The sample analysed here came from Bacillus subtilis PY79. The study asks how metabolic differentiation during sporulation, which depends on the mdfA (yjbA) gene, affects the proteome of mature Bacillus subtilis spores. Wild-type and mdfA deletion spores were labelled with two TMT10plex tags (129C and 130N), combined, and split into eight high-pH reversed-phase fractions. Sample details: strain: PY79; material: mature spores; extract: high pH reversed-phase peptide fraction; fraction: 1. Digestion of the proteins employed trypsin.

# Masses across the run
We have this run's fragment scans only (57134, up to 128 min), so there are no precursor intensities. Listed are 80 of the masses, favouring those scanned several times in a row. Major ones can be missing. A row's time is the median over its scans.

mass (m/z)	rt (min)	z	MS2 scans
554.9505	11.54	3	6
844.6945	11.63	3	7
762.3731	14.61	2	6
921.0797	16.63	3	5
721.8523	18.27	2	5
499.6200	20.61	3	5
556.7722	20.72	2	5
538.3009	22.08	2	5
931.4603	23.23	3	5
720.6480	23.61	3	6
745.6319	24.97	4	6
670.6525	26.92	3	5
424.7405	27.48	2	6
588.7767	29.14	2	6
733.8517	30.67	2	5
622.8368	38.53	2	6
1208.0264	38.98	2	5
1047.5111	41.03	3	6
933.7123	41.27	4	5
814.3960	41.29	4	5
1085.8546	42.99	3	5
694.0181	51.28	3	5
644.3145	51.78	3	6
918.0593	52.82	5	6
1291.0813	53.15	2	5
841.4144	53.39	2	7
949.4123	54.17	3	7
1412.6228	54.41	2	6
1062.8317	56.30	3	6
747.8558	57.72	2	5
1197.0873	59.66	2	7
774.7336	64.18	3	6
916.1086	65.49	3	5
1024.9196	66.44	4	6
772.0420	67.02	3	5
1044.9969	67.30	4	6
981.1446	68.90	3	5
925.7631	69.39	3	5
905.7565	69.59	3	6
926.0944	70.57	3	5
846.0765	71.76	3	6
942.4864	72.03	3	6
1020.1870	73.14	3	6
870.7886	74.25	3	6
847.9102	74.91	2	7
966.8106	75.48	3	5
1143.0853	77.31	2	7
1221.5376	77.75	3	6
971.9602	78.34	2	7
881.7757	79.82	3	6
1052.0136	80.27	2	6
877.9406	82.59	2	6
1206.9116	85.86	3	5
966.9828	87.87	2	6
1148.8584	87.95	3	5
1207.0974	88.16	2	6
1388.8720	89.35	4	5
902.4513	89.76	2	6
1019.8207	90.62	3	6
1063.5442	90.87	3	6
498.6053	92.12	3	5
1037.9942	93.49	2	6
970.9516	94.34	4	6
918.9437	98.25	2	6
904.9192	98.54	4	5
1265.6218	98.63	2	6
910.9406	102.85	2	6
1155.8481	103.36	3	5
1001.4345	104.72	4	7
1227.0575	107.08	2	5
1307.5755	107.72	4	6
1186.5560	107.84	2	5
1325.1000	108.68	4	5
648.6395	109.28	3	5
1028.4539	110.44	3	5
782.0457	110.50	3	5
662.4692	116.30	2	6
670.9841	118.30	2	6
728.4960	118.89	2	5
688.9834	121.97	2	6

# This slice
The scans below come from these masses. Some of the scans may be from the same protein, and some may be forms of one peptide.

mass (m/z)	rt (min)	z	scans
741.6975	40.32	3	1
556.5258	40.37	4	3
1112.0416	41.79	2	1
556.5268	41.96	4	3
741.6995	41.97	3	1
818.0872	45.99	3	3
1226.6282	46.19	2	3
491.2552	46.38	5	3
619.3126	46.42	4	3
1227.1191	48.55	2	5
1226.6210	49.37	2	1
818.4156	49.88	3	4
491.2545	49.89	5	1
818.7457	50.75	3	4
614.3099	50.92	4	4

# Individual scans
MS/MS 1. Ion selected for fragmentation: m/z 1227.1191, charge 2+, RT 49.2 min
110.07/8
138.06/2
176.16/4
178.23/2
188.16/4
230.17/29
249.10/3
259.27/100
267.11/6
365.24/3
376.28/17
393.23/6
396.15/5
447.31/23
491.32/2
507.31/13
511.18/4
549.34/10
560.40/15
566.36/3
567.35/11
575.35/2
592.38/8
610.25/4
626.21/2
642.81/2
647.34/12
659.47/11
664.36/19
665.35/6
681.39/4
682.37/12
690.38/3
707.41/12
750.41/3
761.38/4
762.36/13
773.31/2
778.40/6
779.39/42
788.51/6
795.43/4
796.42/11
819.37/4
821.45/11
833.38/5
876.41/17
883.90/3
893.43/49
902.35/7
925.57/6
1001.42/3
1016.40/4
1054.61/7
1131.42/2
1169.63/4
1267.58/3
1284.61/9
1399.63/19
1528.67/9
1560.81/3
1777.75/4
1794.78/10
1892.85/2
What it could be:
#1 (tmt)-YRDNN(deam)YLDDEHEVIAK(tmt)	0.55
#2 (tmt)-YRDN(deam)NYLDDEHEVIAK(tmt)	0.45
These differ only in where the modification sits.
From: Spore coat protein E (cotE, P14016)
Peak labels, assuming the first: imm H at 110.07; tag ion at 230.17; internal EH-H2O at 249.10; internal EH at 267.11; a1 at 365.24; y1 at 376.28; b1 at 393.23; internal EHE at 396.15; y2 at 447.31; internal DEHE at 511.18; b2 at 549.34; y3 at 560.40; b8++ at 642.81; b3-NH3 at 647.34; y4 at 659.47; b3 at 664.36; y10-H2O++ at 690.38; a4 at 750.41; b4-NH3 at 761.38; b4 at 778.40; y5 at 788.51; b11++ at 833.38; b5-NH3 at 876.41; b5 at 893.43; y6 at 925.57; y7 at 1054.61; y8 at 1169.63; b8-NH3 at 1267.58; b8 at 1284.61; b9 at 1399.63; b10 at 1528.67; y11 at 1560.81; b12-NH3 at 1777.75; b12 at 1794.78

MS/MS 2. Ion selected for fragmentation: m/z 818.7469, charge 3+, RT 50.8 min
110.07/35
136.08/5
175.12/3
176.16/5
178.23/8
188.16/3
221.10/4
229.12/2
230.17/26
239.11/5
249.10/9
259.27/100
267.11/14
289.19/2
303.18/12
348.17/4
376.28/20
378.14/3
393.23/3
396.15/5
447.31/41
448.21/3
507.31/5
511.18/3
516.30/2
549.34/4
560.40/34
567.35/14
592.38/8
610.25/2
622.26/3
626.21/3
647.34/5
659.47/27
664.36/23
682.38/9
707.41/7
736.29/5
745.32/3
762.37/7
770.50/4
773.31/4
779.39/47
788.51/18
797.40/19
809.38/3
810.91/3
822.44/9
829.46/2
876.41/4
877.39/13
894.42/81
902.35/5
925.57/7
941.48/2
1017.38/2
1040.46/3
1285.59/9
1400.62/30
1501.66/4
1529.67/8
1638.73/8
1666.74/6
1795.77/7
What it could be:
#1 (tmt)-YRDN(deam)N(deam)YLDDEHEVIAK(tmt)	0.99
From: Spore coat protein E (cotE, P14016)
Peak labels: imm H at 110.07; imm Y at 136.08; internal LD at 229.12; tag ion at 230.17; internal EH-CO at 239.11; internal EH-H2O at 249.10; internal EH at 267.11; y1 at 376.28; internal EHE-H2O at 378.14; b1 at 393.23; internal EHE at 396.15; y2 at 447.31; internal DEHE at 511.18; b2 at 549.34; y3 at 560.40; b3-NH3 at 647.34; y4 at 659.47; b3 at 664.36; b4-NH3 at 762.37; y5-H2O at 770.50; b4 at 779.39; y5 at 788.51; b5-H2O at 876.41; b5-NH3 at 877.39; b5 at 894.42; y6 at 925.57; b6-NH3 at 1040.46; b8 at 1285.59; b9 at 1400.62; a10 at 1501.66; b10 at 1529.67; a11 at 1638.73; b11 at 1666.74; b12 at 1795.77

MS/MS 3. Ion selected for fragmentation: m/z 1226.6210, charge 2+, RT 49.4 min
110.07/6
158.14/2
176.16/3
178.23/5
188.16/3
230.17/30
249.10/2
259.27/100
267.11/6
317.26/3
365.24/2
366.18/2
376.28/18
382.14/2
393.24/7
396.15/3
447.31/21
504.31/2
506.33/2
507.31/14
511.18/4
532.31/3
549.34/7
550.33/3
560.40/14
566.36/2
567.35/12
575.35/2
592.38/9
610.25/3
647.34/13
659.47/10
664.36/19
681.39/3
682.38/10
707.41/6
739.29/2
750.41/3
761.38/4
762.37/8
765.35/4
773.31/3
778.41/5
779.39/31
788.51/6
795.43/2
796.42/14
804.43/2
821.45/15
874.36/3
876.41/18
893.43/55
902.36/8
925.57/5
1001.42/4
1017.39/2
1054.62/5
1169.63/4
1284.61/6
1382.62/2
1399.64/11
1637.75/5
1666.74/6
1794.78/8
Relative to scan 2, the neutral mass is about 1.99 Da lighter. Recurring here: scan 2's b2, b3, y1, y2, y3, y4, y5 and y6.
What it could be:
#1 (tmt)-YRDNNYLDDEHEVIAK(tmt)	0.90
From: Spore coat protein E (cotE, P14016)
Peak labels: imm H at 110.07; tag ion at 230.17; a1 at 365.24; internal HEV at 366.18; y1 at 376.28; internal DEH at 382.14; b1 at 393.24; internal EHE at 396.15; y2 at 447.31; internal DEHE at 511.18; b2-NH3 at 532.31; b2 at 549.34; y3 at 560.40; b3-NH3 at 647.34; y4 at 659.47; b3 at 664.36; a4 at 750.41; b4-NH3 at 761.38; b4 at 778.41; y5 at 788.51; y6 at 925.57; y7 at 1054.62

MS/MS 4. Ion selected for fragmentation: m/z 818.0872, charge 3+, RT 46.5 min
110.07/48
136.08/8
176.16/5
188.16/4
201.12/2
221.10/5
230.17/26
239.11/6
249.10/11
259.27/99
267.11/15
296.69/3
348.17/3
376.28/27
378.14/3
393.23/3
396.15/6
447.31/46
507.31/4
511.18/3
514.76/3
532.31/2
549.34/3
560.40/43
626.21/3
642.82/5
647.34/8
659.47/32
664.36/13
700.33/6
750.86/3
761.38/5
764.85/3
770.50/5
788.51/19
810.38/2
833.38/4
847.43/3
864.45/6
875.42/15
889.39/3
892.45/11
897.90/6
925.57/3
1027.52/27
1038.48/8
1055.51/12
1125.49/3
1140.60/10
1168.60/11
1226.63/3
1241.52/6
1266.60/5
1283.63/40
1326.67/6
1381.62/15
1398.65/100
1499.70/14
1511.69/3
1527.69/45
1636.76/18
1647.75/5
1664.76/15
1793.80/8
Same neutral mass as scan 3, in a different charge state, but 3 min earlier. Shared peaks include that scan's b2, b3, y1, y2, y3, y4, y5 and y6.
What it could be:
#1 (tmt)-YRDNNYLDDEHEVIAK(tmt)	0.99
From: Spore coat protein E (cotE, P14016)
Peak labels: imm H at 110.07; imm Y at 136.08; tag ion at 230.17; internal EH-CO at 239.11; internal EH-H2O at 249.10; internal EH at 267.11; y1 at 376.28; internal EHE-H2O at 378.14; b1 at 393.23; internal EHE at 396.15; y2 at 447.31; internal DEHE at 511.18; b2-NH3 at 532.31; b2 at 549.34; y3 at 560.40; b3-NH3 at 647.34; y4 at 659.47; b3 at 664.36; b4-NH3 at 761.38; y5-H2O at 770.50; y5 at 788.51; a5 at 864.45; b5-NH3 at 875.42; b5 at 892.45; y6 at 925.57; a6 at 1027.52; b6-NH3 at 1038.48; b6 at 1055.51; a7 at 1140.60; b7 at 1168.60; prec++ at 1226.63; b8-NH3 at 1266.60; b8 at 1283.63; b9-NH3 at 1381.62; b9 at 1398.65; a10 at 1499.70; b10 at 1527.69; a11 at 1636.76; b11 at 1664.76; b12 at 1793.80

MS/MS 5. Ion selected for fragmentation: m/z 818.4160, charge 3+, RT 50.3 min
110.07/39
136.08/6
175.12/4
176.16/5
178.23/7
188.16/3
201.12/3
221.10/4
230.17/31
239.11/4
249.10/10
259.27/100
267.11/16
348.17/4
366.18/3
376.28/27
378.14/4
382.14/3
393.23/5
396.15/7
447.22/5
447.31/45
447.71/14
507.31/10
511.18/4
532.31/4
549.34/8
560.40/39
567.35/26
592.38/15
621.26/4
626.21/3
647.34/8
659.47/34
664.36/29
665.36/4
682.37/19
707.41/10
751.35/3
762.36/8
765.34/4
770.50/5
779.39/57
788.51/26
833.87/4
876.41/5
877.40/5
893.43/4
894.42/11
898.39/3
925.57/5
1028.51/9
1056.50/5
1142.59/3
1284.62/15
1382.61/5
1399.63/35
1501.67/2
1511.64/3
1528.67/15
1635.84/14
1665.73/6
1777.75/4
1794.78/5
Against scan 2, the neutral mass is about 0.99 Da lighter. The peaks in common include scan 2's b3, b4, y1, y2, y3, y4, y5 and y6. Shifted by that mass: scan 2's b5 to 893.43, b8 to 1284.62, b9 to 1399.63, b10 to 1528.67, b11 to 1665.73.
What it could be:
#1 (tmt)-YRDN(deam)NYLDDEHEVIAK(tmt)	0.99
From: Spore coat protein E (cotE, P14016)
Peak labels: imm H at 110.07; imm Y at 136.08; tag ion at 230.17; internal EH-CO at 239.11; internal EH-H2O at 249.10; internal EH at 267.11; internal HEV-H2O at 348.17; internal HEV at 366.18; y1 at 376.28; internal EHE-H2O at 378.14; internal DEH at 382.14; b1 at 393.23; internal EHE at 396.15; b5++ at 447.22; y2 at 447.31; internal DEHE at 511.18; b2-NH3 at 532.31; b2 at 549.34; y3 at 560.40; b3-NH3 at 647.34; y4 at 659.47; b3 at 664.36; b4-NH3 at 762.36; y5-H2O at 770.50; b4 at 779.39; y5 at 788.51; b5-NH3 at 876.41; b5 at 893.43; y6 at 925.57; a6 at 1028.51; b6 at 1056.50; b8 at 1284.62; b9-NH3 at 1382.61; b9 at 1399.63; b10-NH3 at 1511.64; b10 at 1528.67; b11 at 1665.73; b12-NH3 at 1777.75; b12 at 1794.78

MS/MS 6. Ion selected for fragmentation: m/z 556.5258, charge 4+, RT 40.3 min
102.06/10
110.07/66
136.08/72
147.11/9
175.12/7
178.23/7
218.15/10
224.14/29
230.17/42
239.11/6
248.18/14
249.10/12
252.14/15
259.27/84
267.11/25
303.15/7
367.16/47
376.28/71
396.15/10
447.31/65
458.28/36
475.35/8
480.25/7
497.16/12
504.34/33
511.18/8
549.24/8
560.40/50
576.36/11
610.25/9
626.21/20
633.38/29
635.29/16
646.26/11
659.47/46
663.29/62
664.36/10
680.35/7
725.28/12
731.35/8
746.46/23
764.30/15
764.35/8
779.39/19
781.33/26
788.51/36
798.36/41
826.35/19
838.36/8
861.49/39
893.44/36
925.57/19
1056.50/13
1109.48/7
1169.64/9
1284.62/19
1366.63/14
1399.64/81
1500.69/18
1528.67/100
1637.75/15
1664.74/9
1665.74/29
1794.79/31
Relative to scan 3, this peptide measures about 229.15 Da lighter. Recurring here: scan 3's y1, y2, y3, y4, y5 and y6. Shifted by that mass: that scan's b4 to 549.24.
What it could be:
#1 YRDNNYLDDEHEVIAK(tmt)	0.99
From: Spore coat protein E (cotE, P14016)
Peak labels: imm E at 102.06; imm H at 110.07; imm Y at 136.08; tag ion at 230.17; b2-NH3 at 303.15; y1 at 376.28; internal EHE at 396.15; y2 at 447.31; internal DDEH at 497.16; internal DEHE at 511.18; b4 at 549.24; y3 at 560.40; a5 at 635.29; b5-NH3 at 646.26; y4 at 659.47; b5 at 663.29; y5 at 788.51; a6 at 798.36; b6 at 826.35; y6 at 925.57; y8 at 1169.64

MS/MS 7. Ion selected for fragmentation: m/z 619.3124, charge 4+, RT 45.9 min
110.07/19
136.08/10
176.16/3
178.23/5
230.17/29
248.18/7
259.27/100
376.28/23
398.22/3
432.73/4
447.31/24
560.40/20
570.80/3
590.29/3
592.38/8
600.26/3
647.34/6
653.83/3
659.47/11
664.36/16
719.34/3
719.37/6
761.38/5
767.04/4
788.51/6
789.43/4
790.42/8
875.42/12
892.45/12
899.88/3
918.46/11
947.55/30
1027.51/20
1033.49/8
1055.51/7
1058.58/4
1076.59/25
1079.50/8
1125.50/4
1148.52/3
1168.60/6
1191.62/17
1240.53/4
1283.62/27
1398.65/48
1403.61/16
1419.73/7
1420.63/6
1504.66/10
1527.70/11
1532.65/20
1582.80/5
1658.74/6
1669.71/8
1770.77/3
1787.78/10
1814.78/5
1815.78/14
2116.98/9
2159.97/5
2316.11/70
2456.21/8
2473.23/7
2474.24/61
Relative to scan 4, the neutral mass is about 21.98 Da heavier. Shared peaks include that scan's b7, b8, b9, b10, y1, y2, y3 and y4. Shifted by that mass: scan 4's b12 to 1815.78, y6 to 947.55.
What it could be:
#1 (tmt)-YRDNNYLDDEHEVIAK(tmt) plus a sodium ion in place of a proton (+21.982 Da), site not determined	0.90
From: Spore coat protein E (cotE, P14016)
Peak labels: imm H at 110.07; imm Y at 136.08; tag ion at 230.17; y1 at 376.28; y2 at 447.31; y3 at 560.40; b3-NH3 at 647.34; y9++ at 653.83; y4 at 659.47; b3 at 664.36; b4-NH3 at 761.38; b5-NH3 at 875.42; b5 at 892.45; b12-NH3++ at 899.88; y6 at 947.55; b6 at 1055.51; y7-H2O at 1058.58; y7 at 1076.59; b7 at 1168.60; y8 at 1191.62; b8 at 1283.62; b9 at 1398.65; y10 at 1419.73; b10 at 1527.70; y11 at 1582.80; a12 at 1787.78; b12 at 1815.78; prec at 2474.24

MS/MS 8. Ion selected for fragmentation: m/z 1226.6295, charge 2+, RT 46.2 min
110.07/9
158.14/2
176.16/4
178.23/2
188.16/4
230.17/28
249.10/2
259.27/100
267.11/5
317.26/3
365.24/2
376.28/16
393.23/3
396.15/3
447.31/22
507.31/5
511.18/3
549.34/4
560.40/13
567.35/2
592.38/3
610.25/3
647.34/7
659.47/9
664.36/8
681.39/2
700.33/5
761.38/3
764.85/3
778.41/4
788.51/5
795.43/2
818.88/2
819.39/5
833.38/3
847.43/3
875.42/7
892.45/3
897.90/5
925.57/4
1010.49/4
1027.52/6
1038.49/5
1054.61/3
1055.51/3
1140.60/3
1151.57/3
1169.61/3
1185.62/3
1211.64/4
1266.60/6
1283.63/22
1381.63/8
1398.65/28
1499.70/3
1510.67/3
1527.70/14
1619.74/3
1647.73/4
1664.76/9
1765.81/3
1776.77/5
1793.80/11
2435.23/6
The same neutral mass as scan 4, in a different charge state and at about the same time. Shared peaks include that scan's b11, b12, y1, y2, y3, y4, y5 and y6.
What it could be:
#1 (tmt)-YRDNNYLDDEHEVIAK(tmt)	0.99
From: Spore coat protein E (cotE, P14016)
Peak labels: imm H at 110.07; tag ion at 230.17; internal EH-H2O at 249.10; internal EH at 267.11; a1 at 365.24; y1 at 376.28; b1 at 393.23; internal EHE at 396.15; y2 at 447.31; internal DEHE at 511.18; b2 at 549.34; y3 at 560.40; b3-NH3 at 647.34; y4 at 659.47; b3 at 664.36; b4-NH3 at 761.38; b4 at 778.41; y5 at 788.51; b5-NH3 at 875.42; b5 at 892.45; y6 at 925.57; a6 at 1027.52; b6-NH3 at 1038.49; y7 at 1054.61; b6 at 1055.51; b7-NH3 at 1151.57; b8-NH3 at 1266.60; b8 at 1283.63; b9-NH3 at 1381.63; b9 at 1398.65; a10 at 1499.70; b10-NH3 at 1510.67; b10 at 1527.70; b11-NH3 at 1647.73; b11 at 1664.76; a12 at 1765.81; b12-NH3 at 1776.77; b12 at 1793.80

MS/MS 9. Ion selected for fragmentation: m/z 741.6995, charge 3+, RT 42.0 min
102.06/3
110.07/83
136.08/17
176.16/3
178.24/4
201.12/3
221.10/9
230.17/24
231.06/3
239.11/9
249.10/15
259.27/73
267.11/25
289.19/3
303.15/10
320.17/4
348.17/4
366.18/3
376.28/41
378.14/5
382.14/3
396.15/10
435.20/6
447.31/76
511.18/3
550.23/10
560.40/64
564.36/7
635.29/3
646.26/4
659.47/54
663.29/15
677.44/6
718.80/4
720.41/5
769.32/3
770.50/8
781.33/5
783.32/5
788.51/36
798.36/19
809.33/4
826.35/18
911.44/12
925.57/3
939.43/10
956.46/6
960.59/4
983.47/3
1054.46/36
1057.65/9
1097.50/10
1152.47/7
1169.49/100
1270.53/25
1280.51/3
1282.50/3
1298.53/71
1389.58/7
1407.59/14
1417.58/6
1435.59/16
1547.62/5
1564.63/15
Same neutral mass as scan 6, in a different charge state, but 2 min later. The peaks in common include that scan's b5, b6, y1, y2, y3, y4, y5 and y6.
What it could be:
#1 YRDNNYLDDEHEVIAK(tmt)	0.99
From: Spore coat protein E (cotE, P14016)
Peak labels: imm E at 102.06; imm H at 110.07; imm Y at 136.08; tag ion at 230.17; internal DD at 231.06; internal EH-CO at 239.11; internal EH-H2O at 249.10; internal EH at 267.11; b2-NH3 at 303.15; b2 at 320.17; internal HEV-H2O at 348.17; internal HEV at 366.18; y1 at 376.28; internal EHE-H2O at 378.14; internal DEH at 382.14; internal EHE at 396.15; b3 at 435.20; y2 at 447.31; internal DEHE at 511.18; y3 at 560.40; a5 at 635.29; b5-NH3 at 646.26; y4 at 659.47; b5 at 663.29; y5-H2O at 770.50; y5 at 788.51; a6 at 798.36; b6-NH3 at 809.33; b6 at 826.35; a7 at 911.44; y6 at 925.57; b7 at 939.43; b8 at 1054.46; b9-NH3 at 1152.47; b9 at 1169.49; a10 at 1270.53; b10 at 1298.53; a11 at 1407.59; b11-H2O at 1417.58; b11 at 1435.59; b12-NH3 at 1547.62; b12 at 1564.63

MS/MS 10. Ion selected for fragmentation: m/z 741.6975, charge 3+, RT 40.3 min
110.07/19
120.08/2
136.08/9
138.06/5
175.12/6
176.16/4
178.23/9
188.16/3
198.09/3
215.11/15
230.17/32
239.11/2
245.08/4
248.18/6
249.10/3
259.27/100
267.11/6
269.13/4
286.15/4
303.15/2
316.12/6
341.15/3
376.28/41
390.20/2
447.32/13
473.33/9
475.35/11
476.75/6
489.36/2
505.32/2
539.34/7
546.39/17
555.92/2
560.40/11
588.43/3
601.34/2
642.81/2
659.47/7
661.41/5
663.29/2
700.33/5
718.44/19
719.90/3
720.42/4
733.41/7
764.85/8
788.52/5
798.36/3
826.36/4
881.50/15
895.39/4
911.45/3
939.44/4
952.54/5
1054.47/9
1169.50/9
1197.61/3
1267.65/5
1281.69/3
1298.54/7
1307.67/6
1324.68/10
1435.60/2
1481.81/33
Same neutral mass as scan 6, at another charge and at about the same time. Shared peaks include scan 6's b5, b6, y1, y2, y3, y4 and y5.
What it could be:
#1 YRDNNYLDDEHEVIAK(tmt)	0.99
From: Spore coat protein E (cotE, P14016)
Peak labels: imm H at 110.07; imm Y at 136.08; tag ion at 230.17; b2-NH3 at 303.15; y1 at 376.28; y2 at 447.32; y3 at 560.40; y4 at 659.47; b5 at 663.29; y5 at 788.52; a6 at 798.36; b6 at 826.36; a7 at 911.45; b7 at 939.44; b8 at 1054.47; b9 at 1169.50; y9-NH3 at 1267.65; b10 at 1298.54; b11 at 1435.60

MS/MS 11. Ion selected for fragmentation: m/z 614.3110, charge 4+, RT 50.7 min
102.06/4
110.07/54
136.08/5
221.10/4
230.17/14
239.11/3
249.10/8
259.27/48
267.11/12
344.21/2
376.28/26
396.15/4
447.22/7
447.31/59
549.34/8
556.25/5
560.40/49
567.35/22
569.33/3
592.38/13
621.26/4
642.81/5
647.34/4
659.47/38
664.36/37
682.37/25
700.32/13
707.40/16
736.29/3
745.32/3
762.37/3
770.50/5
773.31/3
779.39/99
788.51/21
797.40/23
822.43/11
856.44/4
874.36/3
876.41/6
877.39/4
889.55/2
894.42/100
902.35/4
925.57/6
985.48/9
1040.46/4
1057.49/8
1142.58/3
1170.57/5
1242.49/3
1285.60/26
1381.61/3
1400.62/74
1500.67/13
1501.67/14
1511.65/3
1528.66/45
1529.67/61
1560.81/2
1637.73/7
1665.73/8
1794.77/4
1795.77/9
Same neutral mass as scan 2, in a different charge state and at about the same time. The peaks in common include scan 2's b10, b12, y1, y2, y3, y4, y5 and y6.
What it could be:
#1 (tmt)-YRDN(deam)N(deam)YLDDEHEVIAK(tmt)	0.99
From: Spore coat protein E (cotE, P14016)
Peak labels: imm E at 102.06; imm H at 110.07; imm Y at 136.08; tag ion at 230.17; internal EH-CO at 239.11; internal EH-H2O at 249.10; internal EH at 267.11; y1 at 376.28; internal EHE at 396.15; y2 at 447.31; b2 at 549.34; b11+++ at 556.25; y3 at 560.40; b3-NH3 at 647.34; y4 at 659.47; b3 at 664.36; b4-NH3 at 762.37; y5-H2O at 770.50; b4 at 779.39; y5 at 788.51; b5-H2O at 876.41; b5-NH3 at 877.39; b5 at 894.42; y6 at 925.57; b6-NH3 at 1040.46; b6 at 1057.49; a7 at 1142.58; b7 at 1170.57; b8 at 1285.60; b9 at 1400.62; a10 at 1501.67; b10-H2O at 1511.65; b10 at 1529.67; y11 at 1560.81; b12 at 1795.77

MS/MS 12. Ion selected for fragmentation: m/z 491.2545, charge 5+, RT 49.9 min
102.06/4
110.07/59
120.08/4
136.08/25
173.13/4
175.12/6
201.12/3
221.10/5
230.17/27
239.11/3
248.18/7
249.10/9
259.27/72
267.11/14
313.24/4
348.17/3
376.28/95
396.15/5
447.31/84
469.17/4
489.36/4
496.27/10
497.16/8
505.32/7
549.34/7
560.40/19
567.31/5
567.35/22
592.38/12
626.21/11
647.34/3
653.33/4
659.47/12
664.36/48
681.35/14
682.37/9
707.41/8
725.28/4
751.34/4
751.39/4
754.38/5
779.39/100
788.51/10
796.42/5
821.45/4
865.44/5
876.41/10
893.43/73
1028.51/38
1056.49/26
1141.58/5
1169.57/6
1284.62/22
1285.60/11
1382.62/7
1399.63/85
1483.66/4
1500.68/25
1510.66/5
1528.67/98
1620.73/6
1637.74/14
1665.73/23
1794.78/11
Same neutral mass as scan 4, at another charge, but 3 min later. Recurring here: that scan's b2, b3, y1, y2, y3, y4 and y5.
What it could be:
#1 (tmt)-YRDNNYLDDEHEVIAK(tmt)	0.90
From: Spore coat protein E (cotE, P14016)
Peak labels: imm E at 102.06; imm H at 110.07; imm Y at 136.08; tag ion at 230.17; y1 at 376.28; internal EHE at 396.15; y2 at 447.31; internal DDEH at 497.16; b2 at 549.34; y3 at 560.40; b3-NH3 at 647.34; y4 at 659.47; b3 at 664.36; y5 at 788.51; b10-NH3 at 1510.66

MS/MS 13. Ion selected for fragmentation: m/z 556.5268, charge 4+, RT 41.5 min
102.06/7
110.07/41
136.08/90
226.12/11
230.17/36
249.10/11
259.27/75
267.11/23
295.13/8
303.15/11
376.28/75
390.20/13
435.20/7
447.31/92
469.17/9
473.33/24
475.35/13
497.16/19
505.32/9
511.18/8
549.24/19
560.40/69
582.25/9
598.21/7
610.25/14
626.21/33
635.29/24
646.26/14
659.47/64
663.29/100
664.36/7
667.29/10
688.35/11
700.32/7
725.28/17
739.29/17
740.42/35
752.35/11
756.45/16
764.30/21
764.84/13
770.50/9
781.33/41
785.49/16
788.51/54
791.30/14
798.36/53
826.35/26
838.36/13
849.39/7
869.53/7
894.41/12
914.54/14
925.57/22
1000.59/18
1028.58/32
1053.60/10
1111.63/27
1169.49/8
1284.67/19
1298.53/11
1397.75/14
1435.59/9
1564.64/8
The same neutral mass as scan 9, at another charge. The peaks in common include that scan's b11, b12, y1, y2, y3, y4, y5 and y6.
What it could be:
#1 YRDNNYLDDEHEVIAK(tmt)	0.99
From: Spore coat protein E (cotE, P14016)
Peak labels: imm E at 102.06; imm H at 110.07; imm Y at 136.08; tag ion at 230.17; internal EH-H2O at 249.10; internal EH at 267.11; b2-NH3 at 303.15; y1 at 376.28; b3 at 435.20; y2 at 447.31; internal DDEH at 497.16; internal DEHE at 511.18; b4 at 549.24; y3 at 560.40; a5 at 635.29; b5-NH3 at 646.26; y4 at 659.47; b5 at 663.29; y5-H2O at 770.50; y5 at 788.51; a6 at 798.36; b6 at 826.35; y6 at 925.57; b9 at 1169.49; y9 at 1284.67; b10 at 1298.53; y10 at 1397.75; b11 at 1435.59; b12 at 1564.64

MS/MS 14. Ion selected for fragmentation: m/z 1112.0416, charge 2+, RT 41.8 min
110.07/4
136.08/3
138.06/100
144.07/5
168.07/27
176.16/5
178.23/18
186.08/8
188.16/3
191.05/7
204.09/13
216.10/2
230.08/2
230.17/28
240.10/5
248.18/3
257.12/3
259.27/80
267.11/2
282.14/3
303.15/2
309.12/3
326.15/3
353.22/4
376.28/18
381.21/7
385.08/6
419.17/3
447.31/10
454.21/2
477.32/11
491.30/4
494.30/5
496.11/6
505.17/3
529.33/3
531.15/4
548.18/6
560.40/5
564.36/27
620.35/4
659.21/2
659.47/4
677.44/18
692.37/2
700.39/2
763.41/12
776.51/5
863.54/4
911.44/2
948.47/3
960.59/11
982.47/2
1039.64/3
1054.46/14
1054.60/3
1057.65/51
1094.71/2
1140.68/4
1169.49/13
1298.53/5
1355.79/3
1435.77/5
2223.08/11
Same neutral mass as scan 10, in a different charge state. Recurring here: that scan's b8, b9, b10, y1, y2, y3 and y4.
What it could be:
#1 YRDNNYLDDEHEVIAK(tmt)	0.90
From: Spore coat protein E (cotE, P14016)
Peak labels: imm H at 110.07; imm Y at 136.08; tag ion at 230.17; b2-NH3 at 303.15; y1 at 376.28; y2 at 447.31; y3 at 560.40; y4 at 659.47; b8 at 1054.46; b9 at 1169.49; b10 at 1298.53; prec at 2223.08

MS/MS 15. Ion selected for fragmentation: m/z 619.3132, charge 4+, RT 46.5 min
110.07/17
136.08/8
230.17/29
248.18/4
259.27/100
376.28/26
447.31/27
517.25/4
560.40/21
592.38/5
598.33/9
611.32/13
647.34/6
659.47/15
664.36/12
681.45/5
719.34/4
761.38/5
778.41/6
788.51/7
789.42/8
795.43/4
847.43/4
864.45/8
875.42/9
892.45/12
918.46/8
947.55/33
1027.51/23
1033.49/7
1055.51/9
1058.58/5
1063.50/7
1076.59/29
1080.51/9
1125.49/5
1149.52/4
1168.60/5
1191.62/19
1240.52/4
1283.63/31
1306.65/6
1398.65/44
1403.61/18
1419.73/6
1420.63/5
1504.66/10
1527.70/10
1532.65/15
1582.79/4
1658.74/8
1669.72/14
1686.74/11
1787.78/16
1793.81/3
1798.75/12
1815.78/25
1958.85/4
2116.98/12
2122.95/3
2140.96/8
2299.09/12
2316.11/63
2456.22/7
Same neutral mass and time as scan 7, whose y2, y3, y4, y6, y7, y8, y10 and y11 recur. So this is probably the same peptide, though this scan can't settle it alone.
What it could be: unidentified

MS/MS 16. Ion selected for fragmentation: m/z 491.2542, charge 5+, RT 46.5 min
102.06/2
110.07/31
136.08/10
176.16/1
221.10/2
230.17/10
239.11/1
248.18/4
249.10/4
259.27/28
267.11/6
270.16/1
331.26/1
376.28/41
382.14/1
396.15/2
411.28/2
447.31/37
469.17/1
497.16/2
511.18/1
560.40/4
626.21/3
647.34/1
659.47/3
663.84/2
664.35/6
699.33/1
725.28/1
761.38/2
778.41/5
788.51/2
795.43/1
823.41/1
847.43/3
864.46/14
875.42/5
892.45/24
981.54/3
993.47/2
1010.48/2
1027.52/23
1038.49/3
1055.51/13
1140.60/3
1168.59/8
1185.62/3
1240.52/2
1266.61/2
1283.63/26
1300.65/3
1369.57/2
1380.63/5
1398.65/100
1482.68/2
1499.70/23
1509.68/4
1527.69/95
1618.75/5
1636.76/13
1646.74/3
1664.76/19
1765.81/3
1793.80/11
Same precursor as scan 12, but 3 min earlier. Recurring here: that scan's y1, y2, y3, y4 and y5.
What it could be:
#1 (tmt)-YRDNNYLDDEHEVIAK(tmt)	0.99
From: Spore coat protein E (cotE, P14016)
Peak labels: imm E at 102.06; imm H at 110.07; imm Y at 136.08; tag ion at 230.17; internal EH-CO at 239.11; internal EH-H2O at 249.10; internal EH at 267.11; y1 at 376.28; internal DEH at 382.14; internal EHE at 396.15; y2 at 447.31; internal DDEH at 497.16; internal DEHE at 511.18; y3 at 560.40; b3-NH3 at 647.34; y4 at 659.47; b4-NH3 at 761.38; b4 at 778.41; y5 at 788.51; a5 at 864.46; b5-NH3 at 875.42; b5 at 892.45; a6 at 1027.52; b6-NH3 at 1038.49; b6 at 1055.51; a7 at 1140.60; b7 at 1168.59; b8-NH3 at 1266.61; b8 at 1283.63; b9-H2O at 1380.63; b9 at 1398.65; a10 at 1499.70; b10-H2O at 1509.68; b10 at 1527.69; a11 at 1636.76; b11-H2O at 1646.74; b11 at 1664.76; a12 at 1765.81; b12 at 1793.80

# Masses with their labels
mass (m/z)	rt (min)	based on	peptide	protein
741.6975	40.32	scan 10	YRDNNYLDDEHEVIAK(tmt)	cotE
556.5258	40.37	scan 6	YRDNNYLDDEHEVIAK(tmt)	cotE
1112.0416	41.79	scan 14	YRDNNYLDDEHEVIAK(tmt)	cotE
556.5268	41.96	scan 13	YRDNNYLDDEHEVIAK(tmt)	cotE
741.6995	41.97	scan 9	YRDNNYLDDEHEVIAK(tmt)	cotE
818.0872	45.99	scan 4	(tmt)-YRDNNYLDDEHEVIAK(tmt)	cotE
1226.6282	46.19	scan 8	(tmt)-YRDNNYLDDEHEVIAK(tmt)	cotE
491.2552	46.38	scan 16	(tmt)-YRDNNYLDDEHEVIAK(tmt)	cotE
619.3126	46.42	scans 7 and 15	(tmt)-YRDNNYLDDEHEVIAK(tmt) plus a sodium ion in place of a proton (+21.982 Da), site not determined	cotE
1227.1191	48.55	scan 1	(tmt)-YRDNN(deam)YLDDEHEVIAK(tmt) (site uncertain)	cotE
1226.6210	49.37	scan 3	(tmt)-YRDNNYLDDEHEVIAK(tmt)	cotE
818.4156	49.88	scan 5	(tmt)-YRDN(deam)NYLDDEHEVIAK(tmt)	cotE
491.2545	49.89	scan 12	(tmt)-YRDNNYLDDEHEVIAK(tmt)	cotE
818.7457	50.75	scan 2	(tmt)-YRDN(deam)N(deam)YLDDEHEVIAK(tmt)	cotE
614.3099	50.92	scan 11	(tmt)-YRDN(deam)N(deam)YLDDEHEVIAK(tmt)	cotE